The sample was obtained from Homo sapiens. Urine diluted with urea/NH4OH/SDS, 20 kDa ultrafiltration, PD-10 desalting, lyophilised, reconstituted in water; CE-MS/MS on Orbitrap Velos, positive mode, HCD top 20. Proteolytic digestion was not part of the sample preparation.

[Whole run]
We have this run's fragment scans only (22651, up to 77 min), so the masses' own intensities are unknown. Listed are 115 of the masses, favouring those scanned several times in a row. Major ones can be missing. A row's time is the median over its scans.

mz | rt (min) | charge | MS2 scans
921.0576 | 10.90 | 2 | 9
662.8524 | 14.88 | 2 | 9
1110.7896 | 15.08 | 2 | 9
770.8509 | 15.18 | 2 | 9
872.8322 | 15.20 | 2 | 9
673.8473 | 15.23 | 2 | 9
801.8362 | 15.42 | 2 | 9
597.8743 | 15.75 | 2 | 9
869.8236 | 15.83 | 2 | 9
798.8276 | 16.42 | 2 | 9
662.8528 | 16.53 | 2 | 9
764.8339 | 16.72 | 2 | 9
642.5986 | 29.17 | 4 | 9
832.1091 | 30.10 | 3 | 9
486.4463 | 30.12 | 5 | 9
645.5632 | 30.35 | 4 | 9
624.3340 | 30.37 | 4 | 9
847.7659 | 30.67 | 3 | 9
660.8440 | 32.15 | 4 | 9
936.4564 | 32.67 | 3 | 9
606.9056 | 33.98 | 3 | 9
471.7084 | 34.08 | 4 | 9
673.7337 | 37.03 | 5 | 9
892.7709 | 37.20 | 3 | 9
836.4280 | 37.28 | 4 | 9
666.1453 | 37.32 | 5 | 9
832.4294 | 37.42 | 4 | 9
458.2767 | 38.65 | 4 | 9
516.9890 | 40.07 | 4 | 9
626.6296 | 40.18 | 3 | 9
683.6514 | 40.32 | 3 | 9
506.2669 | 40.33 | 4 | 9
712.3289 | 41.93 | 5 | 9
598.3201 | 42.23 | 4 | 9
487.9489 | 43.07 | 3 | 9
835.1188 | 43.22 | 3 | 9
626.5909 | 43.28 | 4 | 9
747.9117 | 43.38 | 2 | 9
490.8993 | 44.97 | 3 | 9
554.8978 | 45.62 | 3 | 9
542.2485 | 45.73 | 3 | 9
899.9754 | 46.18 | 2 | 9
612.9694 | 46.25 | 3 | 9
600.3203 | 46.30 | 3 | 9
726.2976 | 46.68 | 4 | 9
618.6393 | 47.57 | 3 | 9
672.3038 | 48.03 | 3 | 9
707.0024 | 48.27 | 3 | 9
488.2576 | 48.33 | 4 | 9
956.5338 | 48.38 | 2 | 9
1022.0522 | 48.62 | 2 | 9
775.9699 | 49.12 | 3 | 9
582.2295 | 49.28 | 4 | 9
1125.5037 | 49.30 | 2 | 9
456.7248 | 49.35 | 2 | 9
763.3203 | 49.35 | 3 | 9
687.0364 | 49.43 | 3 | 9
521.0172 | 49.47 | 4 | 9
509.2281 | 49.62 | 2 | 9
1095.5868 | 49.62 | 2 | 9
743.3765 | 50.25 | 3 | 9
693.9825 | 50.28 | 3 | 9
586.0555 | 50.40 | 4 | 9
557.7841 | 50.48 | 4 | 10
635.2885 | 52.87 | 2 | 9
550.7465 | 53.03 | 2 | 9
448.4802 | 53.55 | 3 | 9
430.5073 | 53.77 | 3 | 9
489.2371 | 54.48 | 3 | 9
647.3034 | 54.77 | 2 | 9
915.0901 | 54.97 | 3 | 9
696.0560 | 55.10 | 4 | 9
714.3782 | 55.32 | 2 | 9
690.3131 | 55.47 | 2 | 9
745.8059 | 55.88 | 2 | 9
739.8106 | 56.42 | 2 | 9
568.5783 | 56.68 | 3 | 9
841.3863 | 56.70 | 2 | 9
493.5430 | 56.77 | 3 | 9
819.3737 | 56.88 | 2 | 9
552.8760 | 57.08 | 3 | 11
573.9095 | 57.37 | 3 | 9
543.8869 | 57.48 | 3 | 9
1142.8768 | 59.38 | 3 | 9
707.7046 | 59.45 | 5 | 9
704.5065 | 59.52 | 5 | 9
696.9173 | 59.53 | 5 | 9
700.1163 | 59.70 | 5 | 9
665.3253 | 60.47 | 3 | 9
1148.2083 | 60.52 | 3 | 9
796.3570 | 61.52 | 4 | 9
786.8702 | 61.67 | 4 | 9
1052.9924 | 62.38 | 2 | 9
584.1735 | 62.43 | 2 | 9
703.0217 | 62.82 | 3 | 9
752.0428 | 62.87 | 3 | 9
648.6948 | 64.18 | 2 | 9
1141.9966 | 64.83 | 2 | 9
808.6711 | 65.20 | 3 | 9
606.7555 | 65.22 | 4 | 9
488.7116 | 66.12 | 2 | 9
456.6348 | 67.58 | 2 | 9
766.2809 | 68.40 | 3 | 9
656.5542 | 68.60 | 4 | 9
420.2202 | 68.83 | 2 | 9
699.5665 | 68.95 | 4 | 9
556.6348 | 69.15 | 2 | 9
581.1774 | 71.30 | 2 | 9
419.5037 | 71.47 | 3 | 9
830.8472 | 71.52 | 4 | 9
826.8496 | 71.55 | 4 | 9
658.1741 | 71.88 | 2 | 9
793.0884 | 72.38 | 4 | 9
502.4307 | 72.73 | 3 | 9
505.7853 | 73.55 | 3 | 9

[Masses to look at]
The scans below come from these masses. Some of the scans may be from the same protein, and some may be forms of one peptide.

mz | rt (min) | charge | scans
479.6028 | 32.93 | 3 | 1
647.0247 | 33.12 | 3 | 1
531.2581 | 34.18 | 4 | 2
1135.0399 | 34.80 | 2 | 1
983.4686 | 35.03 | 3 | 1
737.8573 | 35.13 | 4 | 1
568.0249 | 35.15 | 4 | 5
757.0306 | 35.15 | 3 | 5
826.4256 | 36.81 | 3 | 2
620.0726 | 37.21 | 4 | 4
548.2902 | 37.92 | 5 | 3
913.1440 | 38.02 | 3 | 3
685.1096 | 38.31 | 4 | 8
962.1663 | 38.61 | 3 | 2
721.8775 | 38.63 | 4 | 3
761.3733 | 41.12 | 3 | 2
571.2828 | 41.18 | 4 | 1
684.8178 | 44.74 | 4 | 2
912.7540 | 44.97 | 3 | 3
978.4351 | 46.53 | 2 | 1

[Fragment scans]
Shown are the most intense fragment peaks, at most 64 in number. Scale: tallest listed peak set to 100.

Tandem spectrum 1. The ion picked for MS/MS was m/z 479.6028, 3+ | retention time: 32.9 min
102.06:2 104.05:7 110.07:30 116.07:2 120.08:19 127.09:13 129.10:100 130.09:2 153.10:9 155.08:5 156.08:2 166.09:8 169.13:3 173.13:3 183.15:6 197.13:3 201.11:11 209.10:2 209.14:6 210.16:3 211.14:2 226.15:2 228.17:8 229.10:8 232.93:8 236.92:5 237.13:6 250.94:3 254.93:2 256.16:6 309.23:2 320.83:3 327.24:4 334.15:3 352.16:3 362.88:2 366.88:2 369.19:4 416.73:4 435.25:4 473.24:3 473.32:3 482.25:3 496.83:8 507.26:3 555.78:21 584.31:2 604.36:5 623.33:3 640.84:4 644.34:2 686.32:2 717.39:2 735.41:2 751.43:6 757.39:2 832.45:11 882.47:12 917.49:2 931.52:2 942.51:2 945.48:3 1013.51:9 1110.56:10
Fragment matches: 166.09 = y1 +F | 623.33 = y5 | 751.43 = y6 +K | 882.47 = y7 +M | 1013.51 = y8 +M | 507.26 = y8(2+) | 1110.56 = y9 +P | 555.78 = y9(2+) | 228.17 = b2 +VK | 327.24 = b3 +V | 210.16 = b2-H2O | 211.14 = b2-NH3 | 309.23 = b3-H2O | 644.34 = internal-PMMKR | 104.05 = Imm-M | 120.08 = Imm-F
Leading candidate: VKVPMMKRLGMF
Confidence: high, 98%

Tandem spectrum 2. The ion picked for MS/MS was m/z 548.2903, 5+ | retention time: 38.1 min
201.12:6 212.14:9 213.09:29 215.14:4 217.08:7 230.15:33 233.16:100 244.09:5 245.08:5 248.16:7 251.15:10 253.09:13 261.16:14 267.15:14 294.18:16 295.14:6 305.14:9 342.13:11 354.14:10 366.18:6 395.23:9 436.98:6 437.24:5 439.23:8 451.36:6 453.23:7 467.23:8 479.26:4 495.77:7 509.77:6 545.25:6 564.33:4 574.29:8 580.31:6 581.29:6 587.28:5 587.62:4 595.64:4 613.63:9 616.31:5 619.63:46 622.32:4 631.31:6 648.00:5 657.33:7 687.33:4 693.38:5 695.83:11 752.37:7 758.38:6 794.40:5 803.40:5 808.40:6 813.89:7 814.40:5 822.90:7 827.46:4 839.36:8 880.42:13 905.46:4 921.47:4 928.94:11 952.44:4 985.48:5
Fragment matches: 294.18 = y2 +KF | 395.23 = y3 +T | 261.16 = b2 +FL | 622.32 = b16(3+) | 574.29 = b10-H2O(2+) | 233.16 = a2 | 342.13 = internal-PDE | 354.14 = internal-THD | 366.18 = internal-HDI | 467.23 = internal-LTHD | 479.26 = internal-HDII
Leading candidate: FLPDEGKLQHLENELTHDIITKF
Confidence: low, 60%

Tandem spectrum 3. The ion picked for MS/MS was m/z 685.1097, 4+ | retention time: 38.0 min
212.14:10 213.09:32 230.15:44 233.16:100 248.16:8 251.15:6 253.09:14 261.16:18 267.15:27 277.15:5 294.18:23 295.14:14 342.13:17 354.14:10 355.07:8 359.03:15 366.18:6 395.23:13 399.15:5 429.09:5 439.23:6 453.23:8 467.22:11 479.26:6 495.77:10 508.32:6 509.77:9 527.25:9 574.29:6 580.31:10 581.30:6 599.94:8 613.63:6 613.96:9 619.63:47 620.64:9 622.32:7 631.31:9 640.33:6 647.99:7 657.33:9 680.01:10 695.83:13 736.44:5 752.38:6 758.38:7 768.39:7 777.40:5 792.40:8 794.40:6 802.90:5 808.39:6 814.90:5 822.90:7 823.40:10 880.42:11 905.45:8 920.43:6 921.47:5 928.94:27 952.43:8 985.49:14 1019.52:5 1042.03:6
Fragment matches: 294.18 = y2 +KF | 395.23 = y3 +T | 508.32 = y4 +I | 261.16 = b2 +FL | 622.32 = b16(3+) | 277.15 = y2-NH3 | 752.38 = b13-H2O(2+) | 233.16 = a2 | 342.13 = internal-PDE | 354.14 = internal-THD | 366.18 = internal-HDI | 399.15 = internal-PDEG | 467.22 = internal-LTHD | 479.26 = internal-HDII | 527.25 = internal-PDEGK | 640.33 = internal-PDEGKL
Leading candidate: FLPDEGKLQHLENELTHDIITKF
Confidence: fairly high, 90%

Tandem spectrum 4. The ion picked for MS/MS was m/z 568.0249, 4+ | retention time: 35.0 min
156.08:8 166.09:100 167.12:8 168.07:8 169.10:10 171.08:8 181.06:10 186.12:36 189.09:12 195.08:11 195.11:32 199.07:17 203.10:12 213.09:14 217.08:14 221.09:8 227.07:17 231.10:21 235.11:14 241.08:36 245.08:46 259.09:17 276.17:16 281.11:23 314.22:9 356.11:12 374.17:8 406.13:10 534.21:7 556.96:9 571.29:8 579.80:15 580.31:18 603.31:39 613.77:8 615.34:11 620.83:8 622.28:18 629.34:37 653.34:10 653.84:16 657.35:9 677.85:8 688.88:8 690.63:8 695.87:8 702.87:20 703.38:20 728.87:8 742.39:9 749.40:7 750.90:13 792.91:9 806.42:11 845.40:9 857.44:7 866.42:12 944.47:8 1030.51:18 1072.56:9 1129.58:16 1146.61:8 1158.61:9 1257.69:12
Fragment matches: 166.09 = y1 +F | 281.11 = y2 +D | 186.12 = b2 +KG | 314.22 = b3 +K | 629.34 = b5 +WE | 1158.61 = b9 | 579.80 = b9(2+) | 750.90 = b12(2+) +VKD | 169.10 = b2-NH3 | 571.29 = b9-NH3(2+) | 620.83 = b10-NH3(2+) | 742.39 = b12-NH3(2+) | 792.91 = b13-NH3(2+) | 857.44 = b14-NH3(2+) | 374.17 = internal-PFE | 580.31 = b9(2+)+i
Leading candidate: KGKWERPFEVKDTEEEDF
Confidence: fairly high, 90%

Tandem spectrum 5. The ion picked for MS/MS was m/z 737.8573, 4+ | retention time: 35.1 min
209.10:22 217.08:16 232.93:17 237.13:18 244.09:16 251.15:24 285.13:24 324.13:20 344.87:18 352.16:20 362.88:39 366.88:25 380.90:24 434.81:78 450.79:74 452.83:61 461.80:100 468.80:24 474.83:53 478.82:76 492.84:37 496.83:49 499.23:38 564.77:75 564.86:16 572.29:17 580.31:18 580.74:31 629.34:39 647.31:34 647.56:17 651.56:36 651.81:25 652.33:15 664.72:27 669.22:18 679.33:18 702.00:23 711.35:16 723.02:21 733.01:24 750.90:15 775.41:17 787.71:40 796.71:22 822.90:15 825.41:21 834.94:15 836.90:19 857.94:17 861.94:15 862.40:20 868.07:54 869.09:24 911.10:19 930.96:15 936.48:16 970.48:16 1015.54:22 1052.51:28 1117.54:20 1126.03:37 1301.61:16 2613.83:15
Fragment matches: 629.34 = b5 | 750.90 = b12(2+) | 1052.51 = b17(2+) | 702.00 = b17(3+) | 1126.03 = b18(2+) +F | 796.71 = b19(3+) +H | 1301.61 = b21(2+) +VD | 868.07 = b21(3+)
Leading candidate: KGKWERPFEVKDTEEEDFHVDQVT
Confidence: fairly high, 90%

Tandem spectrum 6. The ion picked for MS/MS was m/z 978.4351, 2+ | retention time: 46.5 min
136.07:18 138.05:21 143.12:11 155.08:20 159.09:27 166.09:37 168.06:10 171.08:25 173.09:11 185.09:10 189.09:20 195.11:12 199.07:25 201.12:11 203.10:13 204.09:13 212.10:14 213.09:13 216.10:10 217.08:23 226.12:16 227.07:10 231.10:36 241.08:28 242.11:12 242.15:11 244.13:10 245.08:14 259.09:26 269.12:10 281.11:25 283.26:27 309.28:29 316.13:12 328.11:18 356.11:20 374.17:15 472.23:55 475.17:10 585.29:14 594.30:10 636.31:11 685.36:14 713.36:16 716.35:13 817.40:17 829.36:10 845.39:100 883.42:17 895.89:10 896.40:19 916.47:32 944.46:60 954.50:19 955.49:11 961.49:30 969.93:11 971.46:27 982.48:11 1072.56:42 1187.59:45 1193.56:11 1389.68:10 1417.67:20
Compared with scan 4, this peptide measures about 313.21 Da lighter. Recurring here: scan 4's y1 and y2. Moved by the same mass, divided by the ion's charge: that scan's b5 to 316.13 (b2 here), b9 to 845.39 (b6 here), b12(2+) to 594.30 (b9(2+) here).
Fragment matches: 166.09 = y1 +F | 281.11 = y2 +D | 316.13 = b2 +WE | 472.23 = b3 +R | 716.35 = b5 +PF | 845.39 = b6 +E | 944.46 = b7 +V | 1072.56 = b8 +K | 1187.59 = b9 +D | 594.30 = b9(2+) | 1417.67 = b11 +TE | 895.89 = b14(2+) +EED | 585.29 = b9-H2O(2+) | 636.31 = b10-NH3(2+) | 817.40 = a6 | 916.47 = a7 | 1389.68 = a11 | 969.93 = parent-NH3(2+) | 374.17 = internal-PFE | 475.17 = internal-DTEE | 159.09 = Imm-W | 896.40 = b14(2+)+i
Leading candidate: WERPFEVKDTEEEDF
Confidence: high, 99%

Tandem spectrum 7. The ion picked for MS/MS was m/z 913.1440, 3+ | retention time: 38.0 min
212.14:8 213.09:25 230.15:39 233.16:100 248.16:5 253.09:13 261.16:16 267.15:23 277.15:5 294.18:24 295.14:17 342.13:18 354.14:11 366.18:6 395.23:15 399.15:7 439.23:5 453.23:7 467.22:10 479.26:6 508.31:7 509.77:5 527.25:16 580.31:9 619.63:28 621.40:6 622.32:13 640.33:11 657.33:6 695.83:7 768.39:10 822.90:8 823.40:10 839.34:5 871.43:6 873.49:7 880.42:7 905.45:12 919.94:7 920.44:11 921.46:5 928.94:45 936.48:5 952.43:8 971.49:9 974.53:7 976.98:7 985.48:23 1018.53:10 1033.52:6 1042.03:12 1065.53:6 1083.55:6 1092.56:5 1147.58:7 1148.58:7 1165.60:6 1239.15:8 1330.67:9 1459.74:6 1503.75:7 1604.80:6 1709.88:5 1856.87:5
The same neutral mass as scan 3, in a different charge state and at about the same time. Shared peaks include scan 3's b2, y2, y3 and y4.
Fragment matches: 294.18 = y2 +KF | 395.23 = y3 +T | 508.31 = y4 +I | 621.40 = y5 +I | 873.49 = y7 +HD | 974.53 = y8 +T | 1459.74 = y12 | 1709.88 = y14 +HL | 1239.15 = y21(2+) | 261.16 = b2 +FL | 1165.60 = b10 | 277.15 = y2-NH3 | 479.26 = y8-NH3(2+) | 1147.58 = b10-H2O | 1148.58 = b10-NH3 | 1503.75 = b13-H2O | 233.16 = a2 | 342.13 = internal-PDE | 354.14 = internal-THD | 366.18 = internal-HDI | 399.15 = internal-PDEG | 467.22 = internal-LTHD | 527.25 = internal-PDEGK | 640.33 = internal-PDEGKL
Leading candidate: FLPDEGKLQHLENELTHDIITKF
Confidence: fairly high, 90%

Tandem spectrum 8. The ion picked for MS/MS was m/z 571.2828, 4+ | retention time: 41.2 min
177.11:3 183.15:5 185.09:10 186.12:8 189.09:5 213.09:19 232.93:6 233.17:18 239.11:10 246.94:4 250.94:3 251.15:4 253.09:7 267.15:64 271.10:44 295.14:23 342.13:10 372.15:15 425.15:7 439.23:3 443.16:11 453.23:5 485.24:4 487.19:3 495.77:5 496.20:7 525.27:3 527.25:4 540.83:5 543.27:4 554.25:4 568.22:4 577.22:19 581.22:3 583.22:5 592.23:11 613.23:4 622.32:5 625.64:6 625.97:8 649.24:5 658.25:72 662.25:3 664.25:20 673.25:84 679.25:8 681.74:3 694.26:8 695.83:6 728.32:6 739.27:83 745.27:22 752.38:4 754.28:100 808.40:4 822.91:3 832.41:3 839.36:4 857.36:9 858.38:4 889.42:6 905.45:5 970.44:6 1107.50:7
Fragment matches: 271.10 = y2 +HD | 372.15 = y3 +T | 485.24 = y4 +L | 728.32 = y6 +NE | 857.36 = y7 +E | 970.44 = y8 +L | 1107.50 = y9 +H | 554.25 = y9(2+) | 889.42 = y15(2+) | 625.64 = y16(3+) +P | 295.14 = b2 +FF | 253.09 = y2-H2O | 839.36 = y7-H2O | 822.91 = y14-H2O(2+) | 267.15 = a2 | 342.13 = internal-PDE | 625.97 = y16(3+)+i
Leading candidate: FFLPDEGKLQHLENELTHD
Confidence: high, 99%

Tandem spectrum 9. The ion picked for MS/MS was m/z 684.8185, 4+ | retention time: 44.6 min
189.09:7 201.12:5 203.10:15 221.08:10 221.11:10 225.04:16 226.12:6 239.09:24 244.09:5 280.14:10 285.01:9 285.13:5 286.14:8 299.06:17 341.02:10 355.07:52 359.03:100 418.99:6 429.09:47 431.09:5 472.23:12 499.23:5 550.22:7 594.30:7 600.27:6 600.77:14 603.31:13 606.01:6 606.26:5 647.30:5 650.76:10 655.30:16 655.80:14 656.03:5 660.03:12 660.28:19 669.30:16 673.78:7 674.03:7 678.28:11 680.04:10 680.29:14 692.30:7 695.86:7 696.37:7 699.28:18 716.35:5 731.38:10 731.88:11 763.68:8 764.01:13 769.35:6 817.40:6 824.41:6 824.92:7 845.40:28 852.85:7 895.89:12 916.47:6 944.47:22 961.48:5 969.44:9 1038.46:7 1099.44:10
Relative to scan 6, the neutral mass is about 780.39 Da heavier. Shared peaks include that scan's b3, b5, b6, b7, b9(2+) and b14(2+).
Fragment matches: 221.11 = y2 +TT | 660.28 = y11(2+) | 472.23 = b3 +WER | 716.35 = b5 +PF | 845.40 = b6 +E | 944.47 = b7 +V | 594.30 = b9(2+) +KD | 895.89 = b14(2+) | 969.44 = b15(2+) +F | 692.30 = b16(3+) +H | 763.68 = b18(3+) +VD | 203.10 = y2-H2O | 916.47 = a7 | 764.01 = b18(3+)+i
Leading candidate: WERPFEVKDTEEEDFHVDQVTT
Confidence: high, 99%

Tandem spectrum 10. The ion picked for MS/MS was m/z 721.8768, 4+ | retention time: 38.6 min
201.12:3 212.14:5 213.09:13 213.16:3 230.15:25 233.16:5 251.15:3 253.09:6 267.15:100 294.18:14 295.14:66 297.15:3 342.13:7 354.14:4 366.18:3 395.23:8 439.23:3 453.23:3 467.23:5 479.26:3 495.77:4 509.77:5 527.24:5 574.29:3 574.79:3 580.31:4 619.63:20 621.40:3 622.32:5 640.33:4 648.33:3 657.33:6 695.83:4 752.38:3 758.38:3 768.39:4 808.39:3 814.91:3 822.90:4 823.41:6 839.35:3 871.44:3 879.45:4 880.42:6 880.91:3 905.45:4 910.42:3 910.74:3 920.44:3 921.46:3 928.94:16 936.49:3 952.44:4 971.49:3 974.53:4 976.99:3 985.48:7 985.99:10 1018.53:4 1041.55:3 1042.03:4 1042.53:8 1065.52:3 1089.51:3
Against scan 7, the neutral mass is about 147.07 Da heavier. The peaks in common include that scan's y2, y3, y5 and y8.
Fragment matches: 294.18 = y2 +KF | 395.23 = y3 +T | 621.40 = y5 +II | 974.53 = y8 +THD | 295.14 = b2 +FF | 648.33 = b11-NH3(2+) | 267.15 = a2 | 212.14 = internal-TK-H2O | 213.09 = internal-PD | 230.15 = internal-TK | 251.15 = internal-HL | 253.09 = internal-HD | 342.13 = internal-PDE | 354.14 = internal-THD | 366.18 = internal-HDI | 467.23 = internal-LTHD | 479.26 = internal-HDII | 527.24 = internal-PDEGK | 640.33 = internal-PDEGKL
Leading candidate: FFLPDEGKLQHLENELTHDIITKF
Confidence: low, 60%

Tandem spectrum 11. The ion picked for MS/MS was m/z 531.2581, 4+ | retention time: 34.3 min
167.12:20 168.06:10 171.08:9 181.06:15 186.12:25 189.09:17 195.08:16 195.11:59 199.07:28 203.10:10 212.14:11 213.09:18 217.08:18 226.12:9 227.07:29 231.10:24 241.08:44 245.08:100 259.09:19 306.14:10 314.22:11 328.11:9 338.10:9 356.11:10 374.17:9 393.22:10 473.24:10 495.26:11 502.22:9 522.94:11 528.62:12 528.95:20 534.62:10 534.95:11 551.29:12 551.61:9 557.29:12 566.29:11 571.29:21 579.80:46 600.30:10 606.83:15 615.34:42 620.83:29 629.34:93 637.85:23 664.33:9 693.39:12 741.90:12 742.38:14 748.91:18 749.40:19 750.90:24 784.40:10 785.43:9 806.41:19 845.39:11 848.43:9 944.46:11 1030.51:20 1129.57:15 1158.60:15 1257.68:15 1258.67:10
Against scan 4, the neutral mass is about 147.07 Da lighter. Recurring here: scan 4's b2, b3, b5, b9, b9(2+) and b12(2+).
Fragment matches: 186.12 = b2 +KG | 314.22 = b3 +K | 629.34 = b5 +WE | 785.43 = b6 +R | 393.22 = b6(2+) | 1158.60 = b9 +PFE | 579.80 = b9(2+) | 1257.68 = b10 +V | 693.39 = b11(2+) +K | 750.90 = b12(2+) +D | 534.62 = b13(3+) +T | 245.08 = y2-H2O | 571.29 = b9-NH3(2+) | 620.83 = b10-NH3(2+) | 741.90 = b12-H2O(2+) | 742.38 = b12-NH3(2+) | 374.17 = internal-PFE | 473.24 = internal-PFEV | 534.95 = b13(3+)+i
Leading candidate: KGKWERPFEVKDTEEED
Confidence: high, 99%

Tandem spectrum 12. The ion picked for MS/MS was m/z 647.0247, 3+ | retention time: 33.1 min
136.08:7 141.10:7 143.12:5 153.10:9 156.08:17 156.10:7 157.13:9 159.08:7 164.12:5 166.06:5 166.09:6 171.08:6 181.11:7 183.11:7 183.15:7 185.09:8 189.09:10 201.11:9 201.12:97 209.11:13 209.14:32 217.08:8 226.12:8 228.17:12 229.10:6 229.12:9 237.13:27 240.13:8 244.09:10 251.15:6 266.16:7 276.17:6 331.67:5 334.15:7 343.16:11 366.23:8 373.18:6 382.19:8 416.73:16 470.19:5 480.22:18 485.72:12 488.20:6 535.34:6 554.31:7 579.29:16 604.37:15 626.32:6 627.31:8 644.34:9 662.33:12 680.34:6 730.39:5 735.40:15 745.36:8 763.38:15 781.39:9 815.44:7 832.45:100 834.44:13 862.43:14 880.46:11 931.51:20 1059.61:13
Fragment matches: 604.37 = y5 | 735.40 = y6 +M | 832.45 = y7 +P | 416.73 = y7(2+) | 931.51 = y8 +V | 1059.61 = y9 +K | 237.13 = b2 +HV | 480.22 = b4 +DQ | 579.29 = b5 +V | 680.34 = b6 +T | 781.39 = b7 +T | 880.46 = b8 +V | 554.31 = b10(2+) +KV | 334.15 = b3-H2O | 662.33 = b6-H2O | 331.67 = b6-H2O(2+) | 763.38 = b7-H2O | 382.19 = b7-H2O(2+) | 862.43 = b8-H2O | 209.14 = a2 | 183.11 = internal-VT-H2O | 201.12 = internal-VT | 228.17 = internal-VK | 244.09 = internal-DQ | 343.16 = internal-VDQ | 644.34 = internal-PMMKR
Leading candidate: HVDQVTTVKVPMMKRLG
Confidence: high, 99%

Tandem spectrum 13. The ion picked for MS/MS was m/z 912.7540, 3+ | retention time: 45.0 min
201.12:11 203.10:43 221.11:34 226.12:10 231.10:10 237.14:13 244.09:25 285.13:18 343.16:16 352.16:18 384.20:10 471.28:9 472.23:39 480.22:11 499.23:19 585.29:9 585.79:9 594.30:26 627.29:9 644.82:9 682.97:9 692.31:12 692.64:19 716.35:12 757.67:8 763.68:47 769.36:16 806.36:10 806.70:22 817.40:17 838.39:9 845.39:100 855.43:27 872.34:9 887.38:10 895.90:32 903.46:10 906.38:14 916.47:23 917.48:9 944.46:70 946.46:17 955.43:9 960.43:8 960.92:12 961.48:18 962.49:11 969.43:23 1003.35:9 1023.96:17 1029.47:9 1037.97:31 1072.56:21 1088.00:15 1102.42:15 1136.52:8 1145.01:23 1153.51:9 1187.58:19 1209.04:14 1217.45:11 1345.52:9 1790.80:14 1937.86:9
The same neutral mass as scan 9, in a different charge state and at about the same time. Shared peaks include that scan's b3, b5, b6, b7, b9(2+), b14(2+), b15(2+) and y2.
Fragment matches: 221.11 = y2 +TT | 946.46 = y8 | 472.23 = b3 +WER | 716.35 = b5 +PF | 845.39 = b6 +E | 944.46 = b7 +V | 1072.56 = b8 +K | 1187.58 = b9 +D | 594.30 = b9(2+) | 644.82 = b10(2+) +T | 838.39 = b13(2+) +EEE | 1790.80 = b14 +D | 895.90 = b14(2+) | 1937.86 = b15 +F | 969.43 = b15(2+) | 1037.97 = b16(2+) +H | 1145.01 = b18(2+) +VD | 1209.04 = b19(2+) +Q | 203.10 = y2-H2O | 585.29 = b9-H2O(2+) | 585.79 = b9-NH3(2+) | 887.38 = b14-NH3(2+) | 960.43 = b15-H2O(2+) | 960.92 = b15-NH3(2+) | 817.40 = a6 | 916.47 = a7 | 201.12 = internal-VT | 231.10 = internal-TE | 237.14 = internal-HV | 244.09 = internal-DQ | 285.13 = internal-FH | 343.16 = internal-VDQ | 352.16 = internal-HVD | 384.20 = internal-FHV | 480.22 = internal-HVDQ | 499.23 = internal-DFHV
Leading candidate: WERPFEVKDTEEEDFHVDQVTT
Confidence: high, 99%

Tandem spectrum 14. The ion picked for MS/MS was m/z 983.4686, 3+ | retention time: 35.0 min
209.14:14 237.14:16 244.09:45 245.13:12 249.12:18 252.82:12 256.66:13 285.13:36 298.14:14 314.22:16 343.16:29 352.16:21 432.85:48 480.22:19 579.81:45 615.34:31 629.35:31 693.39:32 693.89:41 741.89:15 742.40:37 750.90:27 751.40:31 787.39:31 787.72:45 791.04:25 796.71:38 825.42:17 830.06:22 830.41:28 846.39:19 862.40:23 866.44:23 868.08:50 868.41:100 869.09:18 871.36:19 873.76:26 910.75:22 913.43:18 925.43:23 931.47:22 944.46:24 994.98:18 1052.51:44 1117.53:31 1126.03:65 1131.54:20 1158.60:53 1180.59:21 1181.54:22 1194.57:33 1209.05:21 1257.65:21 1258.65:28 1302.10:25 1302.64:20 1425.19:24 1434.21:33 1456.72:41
Same neutral mass as scan 5, in a different charge state and at about the same time. Recurring here: scan 5's b5, b12(2+), b17(2+) and b18(2+).
Fragment matches: 846.39 = y14(2+) | 314.22 = b3 +KGK | 629.35 = b5 +WE | 1158.60 = b9 | 579.81 = b9(2+) | 1257.65 = b10 +V | 693.39 = b11(2+) +K | 750.90 = b12(2+) +D | 994.98 = b16(2+) | 1052.51 = b17(2+) +D | 1126.03 = b18(2+) +F | 1194.57 = b19(2+) +H | 741.89 = b12-H2O(2+) | 742.40 = b12-NH3(2+) | 1117.53 = b18-NH3(2+) | 343.16 = internal-VDQ | 480.22 = internal-HVDQ | 693.89 = b11(2+)+i | 751.40 = b12(2+)+i | 1258.65 = b10+i
Leading candidate: KGKWERPFEVKDTEEEDFHVDQVT
Confidence: fairly high, 90%

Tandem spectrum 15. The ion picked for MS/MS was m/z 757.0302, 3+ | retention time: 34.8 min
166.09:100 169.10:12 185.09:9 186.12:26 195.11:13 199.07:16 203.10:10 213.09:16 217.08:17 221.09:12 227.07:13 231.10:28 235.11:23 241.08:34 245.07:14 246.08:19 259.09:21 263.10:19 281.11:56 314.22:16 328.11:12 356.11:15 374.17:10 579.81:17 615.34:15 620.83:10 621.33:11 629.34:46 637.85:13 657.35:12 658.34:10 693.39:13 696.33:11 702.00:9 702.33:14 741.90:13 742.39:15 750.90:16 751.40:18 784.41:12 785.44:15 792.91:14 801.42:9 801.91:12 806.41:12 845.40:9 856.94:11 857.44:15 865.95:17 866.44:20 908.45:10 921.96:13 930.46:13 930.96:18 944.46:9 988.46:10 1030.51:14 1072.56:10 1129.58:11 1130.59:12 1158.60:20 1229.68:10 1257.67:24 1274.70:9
The same neutral mass as scan 4, at another charge and at about the same time. Shared peaks include scan 4's b2, b3, b5, b9, b9(2+), b12(2+), y1 and y2.
Fragment matches: 166.09 = y1 +F | 281.11 = y2 +D | 186.12 = b2 +KG | 314.22 = b3 +K | 629.34 = b5 +WE | 785.44 = b6 +R | 1158.60 = b9 +PFE | 579.81 = b9(2+) | 1257.67 = b10 +V | 693.39 = b11(2+) +K | 750.90 = b12(2+) +D | 801.42 = b13(2+) +T | 865.95 = b14(2+) +E | 930.46 = b15(2+) +E | 263.10 = y2-H2O | 169.10 = b2-NH3 | 620.83 = b10-NH3(2+) | 741.90 = b12-H2O(2+) | 742.39 = b12-NH3(2+) | 792.91 = b13-NH3(2+) | 856.94 = b14-H2O(2+) | 857.44 = b14-NH3(2+) | 921.96 = b15-NH3(2+) | 1229.68 = a10 | 199.07 = internal-DT-H2O | 203.10 = internal-TE-CO | 213.09 = internal-TE-H2O | 217.08 = internal-DT | 227.07 = internal-ED-H2O | 231.10 = internal-TE | 241.08 = internal-EE-H2O | 245.07 = internal-ED | 259.09 = internal-EE | 374.17 = internal-PFE | 621.33 = b10-NH3(2+)+i | 751.40 = b12(2+)+i | 930.96 = b15(2+)+i
Leading candidate: KGKWERPFEVKDTEEEDF
Confidence: high, 99%

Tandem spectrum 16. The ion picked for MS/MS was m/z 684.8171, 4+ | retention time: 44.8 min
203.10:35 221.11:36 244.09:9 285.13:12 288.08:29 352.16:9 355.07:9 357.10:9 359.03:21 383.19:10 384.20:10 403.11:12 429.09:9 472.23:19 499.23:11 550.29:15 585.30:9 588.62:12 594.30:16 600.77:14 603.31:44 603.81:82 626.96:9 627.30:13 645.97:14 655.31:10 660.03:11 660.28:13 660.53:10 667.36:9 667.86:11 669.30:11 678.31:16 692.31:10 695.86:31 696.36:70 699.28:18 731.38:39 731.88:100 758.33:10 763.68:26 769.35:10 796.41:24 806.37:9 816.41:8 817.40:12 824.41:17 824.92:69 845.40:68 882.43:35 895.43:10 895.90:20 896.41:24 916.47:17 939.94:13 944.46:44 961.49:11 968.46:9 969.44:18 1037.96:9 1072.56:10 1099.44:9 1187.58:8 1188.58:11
The same neutral mass as scan 13, at another charge and at about the same time. Shared peaks include scan 13's b7, b8, b9, b9(2+), b14(2+), b15(2+), b16(2+) and y2.
Fragment matches: 221.11 = y2 +TT | 660.28 = y11(2+) | 472.23 = b3 +WER | 845.40 = b6 +PFE | 944.46 = b7 +V | 1072.56 = b8 +K | 1187.58 = b9 +D | 594.30 = b9(2+) | 895.90 = b14(2+) | 969.44 = b15(2+) +F | 1037.96 = b16(2+) +H | 692.31 = b16(3+) | 763.68 = b18(3+) +VD | 806.37 = b19(3+) +Q | 203.10 = y2-H2O | 817.40 = a6 | 916.47 = a7 | 352.16 = internal-HVD | 384.20 = internal-FHV | 499.23 = internal-DFHV | 1188.58 = b9+i
Leading candidate: WERPFEVKDTEEEDFHVDQVTT
Confidence: high, 99%

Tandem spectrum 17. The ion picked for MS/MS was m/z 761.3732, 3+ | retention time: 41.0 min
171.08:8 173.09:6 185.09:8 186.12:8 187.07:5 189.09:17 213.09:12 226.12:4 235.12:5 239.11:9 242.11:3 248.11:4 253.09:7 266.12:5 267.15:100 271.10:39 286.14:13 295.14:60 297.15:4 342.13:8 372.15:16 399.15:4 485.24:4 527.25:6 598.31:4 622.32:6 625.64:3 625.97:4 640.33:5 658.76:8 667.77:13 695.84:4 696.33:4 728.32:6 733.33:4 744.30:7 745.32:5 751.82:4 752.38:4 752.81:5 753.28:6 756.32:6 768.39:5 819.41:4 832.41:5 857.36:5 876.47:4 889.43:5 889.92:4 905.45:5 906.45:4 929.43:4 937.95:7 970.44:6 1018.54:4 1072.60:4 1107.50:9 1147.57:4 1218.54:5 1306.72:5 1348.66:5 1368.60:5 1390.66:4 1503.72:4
The same neutral mass as scan 8, at another charge and at about the same time. Recurring here: that scan's y3, y4, y6, y7, y8, y9, y15(2+) and y16(3+).
Fragment matches: 271.10 = y2 +HD | 372.15 = y3 +T | 485.24 = y4 +L | 728.32 = y6 +NE | 857.36 = y7 +E | 970.44 = y8 +L | 1107.50 = y9 +H | 1348.66 = y11 +LQ | 889.43 = y15(2+) | 937.95 = y16(2+) +P | 625.64 = y16(3+) | 295.14 = b2 +FF | 253.09 = y2-H2O | 1218.54 = y10-NH3 | 929.43 = y16-NH3(2+) | 267.15 = a2 | 185.09 = internal-PD-CO | 186.12 = internal-GK | 187.07 = internal-EG | 213.09 = internal-PD | 239.11 = internal-TH | 266.12 = internal-QH | 342.13 = internal-PDE | 399.15 = internal-PDEG | 527.25 = internal-PDEGK | 640.33 = internal-PDEGKL | 625.97 = y16(3+)+i
Leading candidate: FFLPDEGKLQHLENELTHD
Confidence: high, 99%

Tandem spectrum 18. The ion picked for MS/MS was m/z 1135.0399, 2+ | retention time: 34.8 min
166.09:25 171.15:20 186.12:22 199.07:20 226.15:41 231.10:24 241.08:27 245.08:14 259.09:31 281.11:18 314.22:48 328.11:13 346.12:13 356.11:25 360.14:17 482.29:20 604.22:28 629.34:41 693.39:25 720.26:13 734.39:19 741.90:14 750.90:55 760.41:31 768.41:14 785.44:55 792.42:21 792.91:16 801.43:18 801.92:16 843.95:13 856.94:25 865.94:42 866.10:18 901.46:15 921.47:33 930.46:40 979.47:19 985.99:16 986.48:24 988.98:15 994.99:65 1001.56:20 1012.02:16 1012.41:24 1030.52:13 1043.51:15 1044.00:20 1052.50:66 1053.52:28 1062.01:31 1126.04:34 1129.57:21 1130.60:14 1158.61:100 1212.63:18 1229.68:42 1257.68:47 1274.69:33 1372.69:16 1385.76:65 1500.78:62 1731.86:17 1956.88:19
Same neutral mass as scan 15, in a different charge state and at about the same time. The peaks in common include scan 15's b10, b11(2+), b12(2+), b13(2+), b14(2+), b15(2+), y1 and y2.
Fragment matches: 166.09 = y1 +F | 281.11 = y2 +D | 1012.41 = y8 | 186.12 = b2 +KG | 314.22 = b3 +K | 629.34 = b5 +WE | 785.44 = b6 +R | 1158.61 = b9 +PFE | 1257.68 = b10 +V | 1385.76 = b11 +K | 693.39 = b11(2+) | 1500.78 = b12 +D | 750.90 = b12(2+) | 801.43 = b13(2+) +T | 865.94 = b14(2+) +E | 930.46 = b15(2+) +E | 994.99 = b16(2+) +E | 1052.50 = b17(2+) +D | 482.29 = b4-H2O | 768.41 = b6-NH3 | 741.90 = b12-H2O(2+) | 792.42 = b13-H2O(2+) | 792.91 = b13-NH3(2+) | 856.94 = b14-H2O(2+) | 921.47 = b15-H2O(2+) | 985.99 = b16-H2O(2+) | 986.48 = b16-NH3(2+) | 1043.51 = b17-H2O(2+) | 1044.00 = b17-NH3(2+) | 1130.60 = a9 | 1229.68 = a10 | 1126.04 = parent-H2O(2+) | 231.10 = internal-TE | 241.08 = internal-EE-H2O | 245.08 = internal-ED | 259.09 = internal-EE | 328.11 = internal-DTE-H2O | 346.12 = internal-DTE | 360.14 = internal-TEE
Leading candidate: KGKWERPFEVKDTEEEDF
Confidence: high, 99%

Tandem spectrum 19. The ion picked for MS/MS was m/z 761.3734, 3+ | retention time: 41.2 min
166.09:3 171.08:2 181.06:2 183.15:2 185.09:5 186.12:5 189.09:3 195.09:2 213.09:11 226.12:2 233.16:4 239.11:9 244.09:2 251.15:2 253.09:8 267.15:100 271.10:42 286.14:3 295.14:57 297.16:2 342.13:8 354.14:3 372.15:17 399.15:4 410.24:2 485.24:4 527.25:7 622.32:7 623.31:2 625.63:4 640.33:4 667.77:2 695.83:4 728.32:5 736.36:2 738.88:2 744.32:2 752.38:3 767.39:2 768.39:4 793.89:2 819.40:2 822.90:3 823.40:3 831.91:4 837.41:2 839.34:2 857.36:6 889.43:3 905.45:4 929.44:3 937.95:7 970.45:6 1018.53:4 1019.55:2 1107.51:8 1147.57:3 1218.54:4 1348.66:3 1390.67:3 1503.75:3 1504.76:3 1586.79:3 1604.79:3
The same precursor as scan 17 and at about the same time. Shared peaks include that scan's y6, y7, y8, y9, y11, y15(2+), y16(2+) and y16(3+).
Fragment matches: 271.10 = y2 +HD | 372.15 = y3 +T | 485.24 = y4 +L | 728.32 = y6 +NE | 857.36 = y7 +E | 970.45 = y8 +L | 1107.51 = y9 +H | 1348.66 = y11 +LQ | 738.88 = y12(2+) +K | 767.39 = y13(2+) +G | 831.91 = y14(2+) +E | 889.43 = y15(2+) +D | 937.95 = y16(2+) +P | 625.63 = y16(3+) | 295.14 = b2 +FF | 253.09 = y2-H2O | 354.14 = y3-H2O | 1218.54 = y10-NH3 | 822.90 = y14-H2O(2+) | 823.40 = y14-NH3(2+) | 929.44 = y16-NH3(2+) | 267.15 = a2 | 185.09 = internal-PD-CO | 186.12 = internal-GK | 213.09 = internal-PD | 239.11 = internal-TH | 244.09 = internal-EN | 251.15 = internal-HL | 342.13 = internal-PDE | 399.15 = internal-PDEG | 527.25 = internal-PDEGK | 640.33 = internal-PDEGKL
Leading candidate: FFLPDEGKLQHLENELTHD
Confidence: high, 99%

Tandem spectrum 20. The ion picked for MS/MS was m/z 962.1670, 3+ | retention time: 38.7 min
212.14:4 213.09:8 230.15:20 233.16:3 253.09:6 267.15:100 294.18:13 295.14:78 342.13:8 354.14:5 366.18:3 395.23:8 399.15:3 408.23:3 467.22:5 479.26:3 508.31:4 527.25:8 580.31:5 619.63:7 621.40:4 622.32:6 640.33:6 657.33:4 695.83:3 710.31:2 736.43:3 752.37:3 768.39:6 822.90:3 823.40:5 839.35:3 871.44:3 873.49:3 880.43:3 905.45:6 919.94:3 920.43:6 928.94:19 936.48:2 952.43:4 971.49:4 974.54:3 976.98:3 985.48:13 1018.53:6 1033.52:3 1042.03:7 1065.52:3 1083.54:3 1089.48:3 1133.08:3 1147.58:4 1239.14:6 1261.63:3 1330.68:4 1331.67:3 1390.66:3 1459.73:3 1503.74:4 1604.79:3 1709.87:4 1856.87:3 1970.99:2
Relative to scan 7, the neutral mass is about 147.07 Da heavier. Shared peaks include scan 7's y3, y4, y5, y7, y8, y12, y14 and y21(2+). Moved by the same mass: scan 7's b2 to 408.23 (b3 here).
Fragment matches: 294.18 = y2 +KF | 395.23 = y3 +T | 508.31 = y4 +I | 621.40 = y5 +I | 736.43 = y6 +D | 873.49 = y7 +H | 974.54 = y8 +T | 1330.68 = y11 +NEL | 1459.73 = y12 +E | 1709.87 = y14 +HL | 1133.08 = y19(2+) | 1239.14 = y21(2+) +PD | 295.14 = b2 +FF | 408.23 = b3 +L | 479.26 = y8-NH3(2+) | 657.33 = y11-NH3(2+) | 267.15 = a2 | 212.14 = internal-TK-H2O | 213.09 = internal-PD | 230.15 = internal-TK | 253.09 = internal-HD | 342.13 = internal-PDE | 354.14 = internal-THD | 366.18 = internal-HDI | 399.15 = internal-PDEG | 467.22 = internal-LTHD | 527.25 = internal-PDEGK | 640.33 = internal-PDEGKL
Leading candidate: FFLPDEGKLQHLENELTHDIITKF
Confidence: high, 99%

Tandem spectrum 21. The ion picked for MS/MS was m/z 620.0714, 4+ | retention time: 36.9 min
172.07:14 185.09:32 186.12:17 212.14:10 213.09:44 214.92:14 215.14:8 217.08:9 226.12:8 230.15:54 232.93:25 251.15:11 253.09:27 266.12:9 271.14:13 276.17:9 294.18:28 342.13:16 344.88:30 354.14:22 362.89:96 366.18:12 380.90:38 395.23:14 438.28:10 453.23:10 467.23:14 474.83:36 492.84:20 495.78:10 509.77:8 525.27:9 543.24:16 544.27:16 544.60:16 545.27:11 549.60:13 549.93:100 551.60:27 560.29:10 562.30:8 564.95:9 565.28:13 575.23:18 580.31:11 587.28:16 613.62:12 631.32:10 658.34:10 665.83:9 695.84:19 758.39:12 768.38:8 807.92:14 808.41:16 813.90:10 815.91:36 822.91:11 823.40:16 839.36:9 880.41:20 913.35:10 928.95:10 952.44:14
Fragment matches: 294.18 = y2 +KF | 395.23 = y3 +T | 213.09 = b2 +PD | 342.13 = b3 +E | 768.38 = b7 | 453.23 = b8(2+) +H | 509.77 = b9(2+) +L | 695.84 = b12(2+) +ENE | 928.95 = b16(2+) | 276.17 = y2-H2O | 185.09 = a2
Leading candidate: PDEGKLQHLENELTHDIITKF
Confidence: high, 99%

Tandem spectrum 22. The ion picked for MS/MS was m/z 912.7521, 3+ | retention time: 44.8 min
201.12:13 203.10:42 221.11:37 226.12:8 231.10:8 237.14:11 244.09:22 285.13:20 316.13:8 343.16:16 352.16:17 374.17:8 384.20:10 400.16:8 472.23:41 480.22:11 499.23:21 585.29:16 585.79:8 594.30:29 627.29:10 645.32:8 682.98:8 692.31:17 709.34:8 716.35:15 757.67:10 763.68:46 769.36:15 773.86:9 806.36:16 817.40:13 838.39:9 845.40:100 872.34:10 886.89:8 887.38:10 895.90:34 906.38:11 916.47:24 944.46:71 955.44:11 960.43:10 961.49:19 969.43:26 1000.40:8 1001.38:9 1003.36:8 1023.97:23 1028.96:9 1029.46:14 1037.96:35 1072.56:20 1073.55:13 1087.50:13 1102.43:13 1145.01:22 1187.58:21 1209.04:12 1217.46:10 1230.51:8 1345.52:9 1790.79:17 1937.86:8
Same neutral mass as scan 16, at another charge and at about the same time. Shared peaks include that scan's b7, b8, b9, b9(2+), b14(2+), b15(2+), b16(2+) and y2.
Fragment matches: 221.11 = y2 +TT | 316.13 = b2 +WE | 472.23 = b3 +R | 716.35 = b5 +PF | 845.40 = b6 +E | 944.46 = b7 +V | 1072.56 = b8 +K | 1187.58 = b9 +D | 594.30 = b9(2+) | 709.34 = b11(2+) +TE | 773.86 = b12(2+) +E | 838.39 = b13(2+) +E | 1790.79 = b14 +D | 895.90 = b14(2+) | 1937.86 = b15 +F | 969.43 = b15(2+) | 1037.96 = b16(2+) +H | 1087.50 = b17(2+) +V | 1145.01 = b18(2+) +D | 1209.04 = b19(2+) +Q | 203.10 = y2-H2O | 585.29 = b9-H2O(2+) | 585.79 = b9-NH3(2+) | 886.89 = b14-H2O(2+) | 887.38 = b14-NH3(2+) | 960.43 = b15-H2O(2+) | 1028.96 = b16-H2O(2+) | 817.40 = a6 | 916.47 = a7 | 201.12 = internal-VT | 231.10 = internal-TE | 237.14 = internal-HV | 244.09 = internal-DQ | 285.13 = internal-FH | 343.16 = internal-VDQ | 352.16 = internal-HVD | 374.17 = internal-PFE | 384.20 = internal-FHV | 400.16 = internal-DFH | 480.22 = internal-HVDQ | 499.23 = internal-DFHV | 1029.46 = b16-H2O(2+)+i
Leading candidate: WERPFEVKDTEEEDFHVDQVTT
Confidence: high, 99%

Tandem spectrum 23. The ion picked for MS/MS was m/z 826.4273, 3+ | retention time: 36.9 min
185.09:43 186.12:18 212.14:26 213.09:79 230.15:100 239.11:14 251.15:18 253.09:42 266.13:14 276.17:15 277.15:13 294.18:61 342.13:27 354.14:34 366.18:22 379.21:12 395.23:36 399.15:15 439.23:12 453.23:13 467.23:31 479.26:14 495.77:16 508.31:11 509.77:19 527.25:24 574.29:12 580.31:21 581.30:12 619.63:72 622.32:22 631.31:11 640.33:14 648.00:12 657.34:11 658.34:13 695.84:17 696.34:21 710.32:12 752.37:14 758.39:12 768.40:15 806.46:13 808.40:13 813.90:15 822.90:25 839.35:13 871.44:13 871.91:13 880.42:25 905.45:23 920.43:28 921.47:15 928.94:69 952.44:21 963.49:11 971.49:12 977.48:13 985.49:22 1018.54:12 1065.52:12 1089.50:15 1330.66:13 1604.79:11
The same neutral mass as scan 21, at another charge and at about the same time. Recurring here: that scan's b3, b7, b8(2+), b9(2+), b12(2+), b16(2+), y2 and y3.
Fragment matches: 294.18 = y2 +KF | 395.23 = y3 +T | 508.31 = y4 +I | 213.09 = b2 +PD | 342.13 = b3 +E | 399.15 = b4 +G | 527.25 = b5 +K | 640.33 = b6 +L | 768.40 = b7 +Q | 905.45 = b8 +H | 453.23 = b8(2+) | 1018.54 = b9 +L | 509.77 = b9(2+) | 574.29 = b10(2+) +E | 631.31 = b11(2+) +N | 695.84 = b12(2+) +E | 752.37 = b13(2+) +L | 1604.79 = b14 +T | 871.44 = b15(2+) +H | 928.94 = b16(2+) +D | 985.49 = b17(2+) +I | 276.17 = y2-H2O | 277.15 = y2-NH3 | 479.26 = y8-NH3(2+) | 657.34 = y11-NH3(2+) | 622.32 = b6-H2O | 920.43 = b16-NH3(2+) | 185.09 = a2 | 186.12 = internal-GK | 212.14 = internal-TK-H2O | 230.15 = internal-TK | 239.11 = internal-TH | 251.15 = internal-HL | 253.09 = internal-HD | 266.13 = internal-QH | 354.14 = internal-THD | 366.18 = internal-HDI | 379.21 = internal-LQH | 467.23 = internal-LTHD | 696.34 = b12(2+)+i
Leading candidate: PDEGKLQHLENELTHDIITKF
Confidence: high, 99%

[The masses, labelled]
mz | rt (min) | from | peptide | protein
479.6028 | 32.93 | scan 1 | VKVPMMKRLGMF | SERPINA1
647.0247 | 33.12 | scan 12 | HVDQVTTVKVPMMKRLG | SERPINA1
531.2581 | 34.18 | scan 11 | KGKWERPFEVKDTEEED | SERPINA1
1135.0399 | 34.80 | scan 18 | KGKWERPFEVKDTEEEDF | SERPINA1
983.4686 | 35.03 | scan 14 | KGKWERPFEVKDTEEEDFHVDQVT | SERPINA1
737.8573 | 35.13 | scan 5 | KGKWERPFEVKDTEEEDFHVDQVT | SERPINA1
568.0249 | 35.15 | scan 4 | KGKWERPFEVKDTEEEDF | SERPINA1
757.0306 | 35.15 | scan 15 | KGKWERPFEVKDTEEEDF | SERPINA1
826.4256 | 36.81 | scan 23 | PDEGKLQHLENELTHDIITKF | SERPINA1
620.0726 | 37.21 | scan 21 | PDEGKLQHLENELTHDIITKF | SERPINA1
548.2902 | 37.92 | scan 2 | FLPDEGKLQHLENELTHDIITKF (uncertain) | SERPINA1, if the peptide is right
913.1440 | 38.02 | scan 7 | FLPDEGKLQHLENELTHDIITKF | SERPINA1
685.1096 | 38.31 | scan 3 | FLPDEGKLQHLENELTHDIITKF | SERPINA1
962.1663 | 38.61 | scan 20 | FFLPDEGKLQHLENELTHDIITKF | SERPINA1
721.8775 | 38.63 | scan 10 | FFLPDEGKLQHLENELTHDIITKF (uncertain) | SERPINA1, if the peptide is right
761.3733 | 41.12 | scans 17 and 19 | FFLPDEGKLQHLENELTHD | SERPINA1
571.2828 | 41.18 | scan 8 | FFLPDEGKLQHLENELTHD | SERPINA1
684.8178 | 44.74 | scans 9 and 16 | WERPFEVKDTEEEDFHVDQVTT | SERPINA1
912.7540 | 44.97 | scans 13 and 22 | WERPFEVKDTEEEDFHVDQVTT | SERPINA1
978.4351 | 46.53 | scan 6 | WERPFEVKDTEEEDF | SERPINA1

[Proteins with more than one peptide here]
- Scans 1, 3, 4, 5, 6, 7, 8, 9, 11, 12, 13, 14, 15, 16, 17, 18, 19, 20, 21, 22 and 23: 11 peptides of Alpha-1-antitrypsin (SERPINA1, P01009). These scans cover residues 215-251 and 276-299 of its 418 residues. Scans 2 and 10 may belong here too.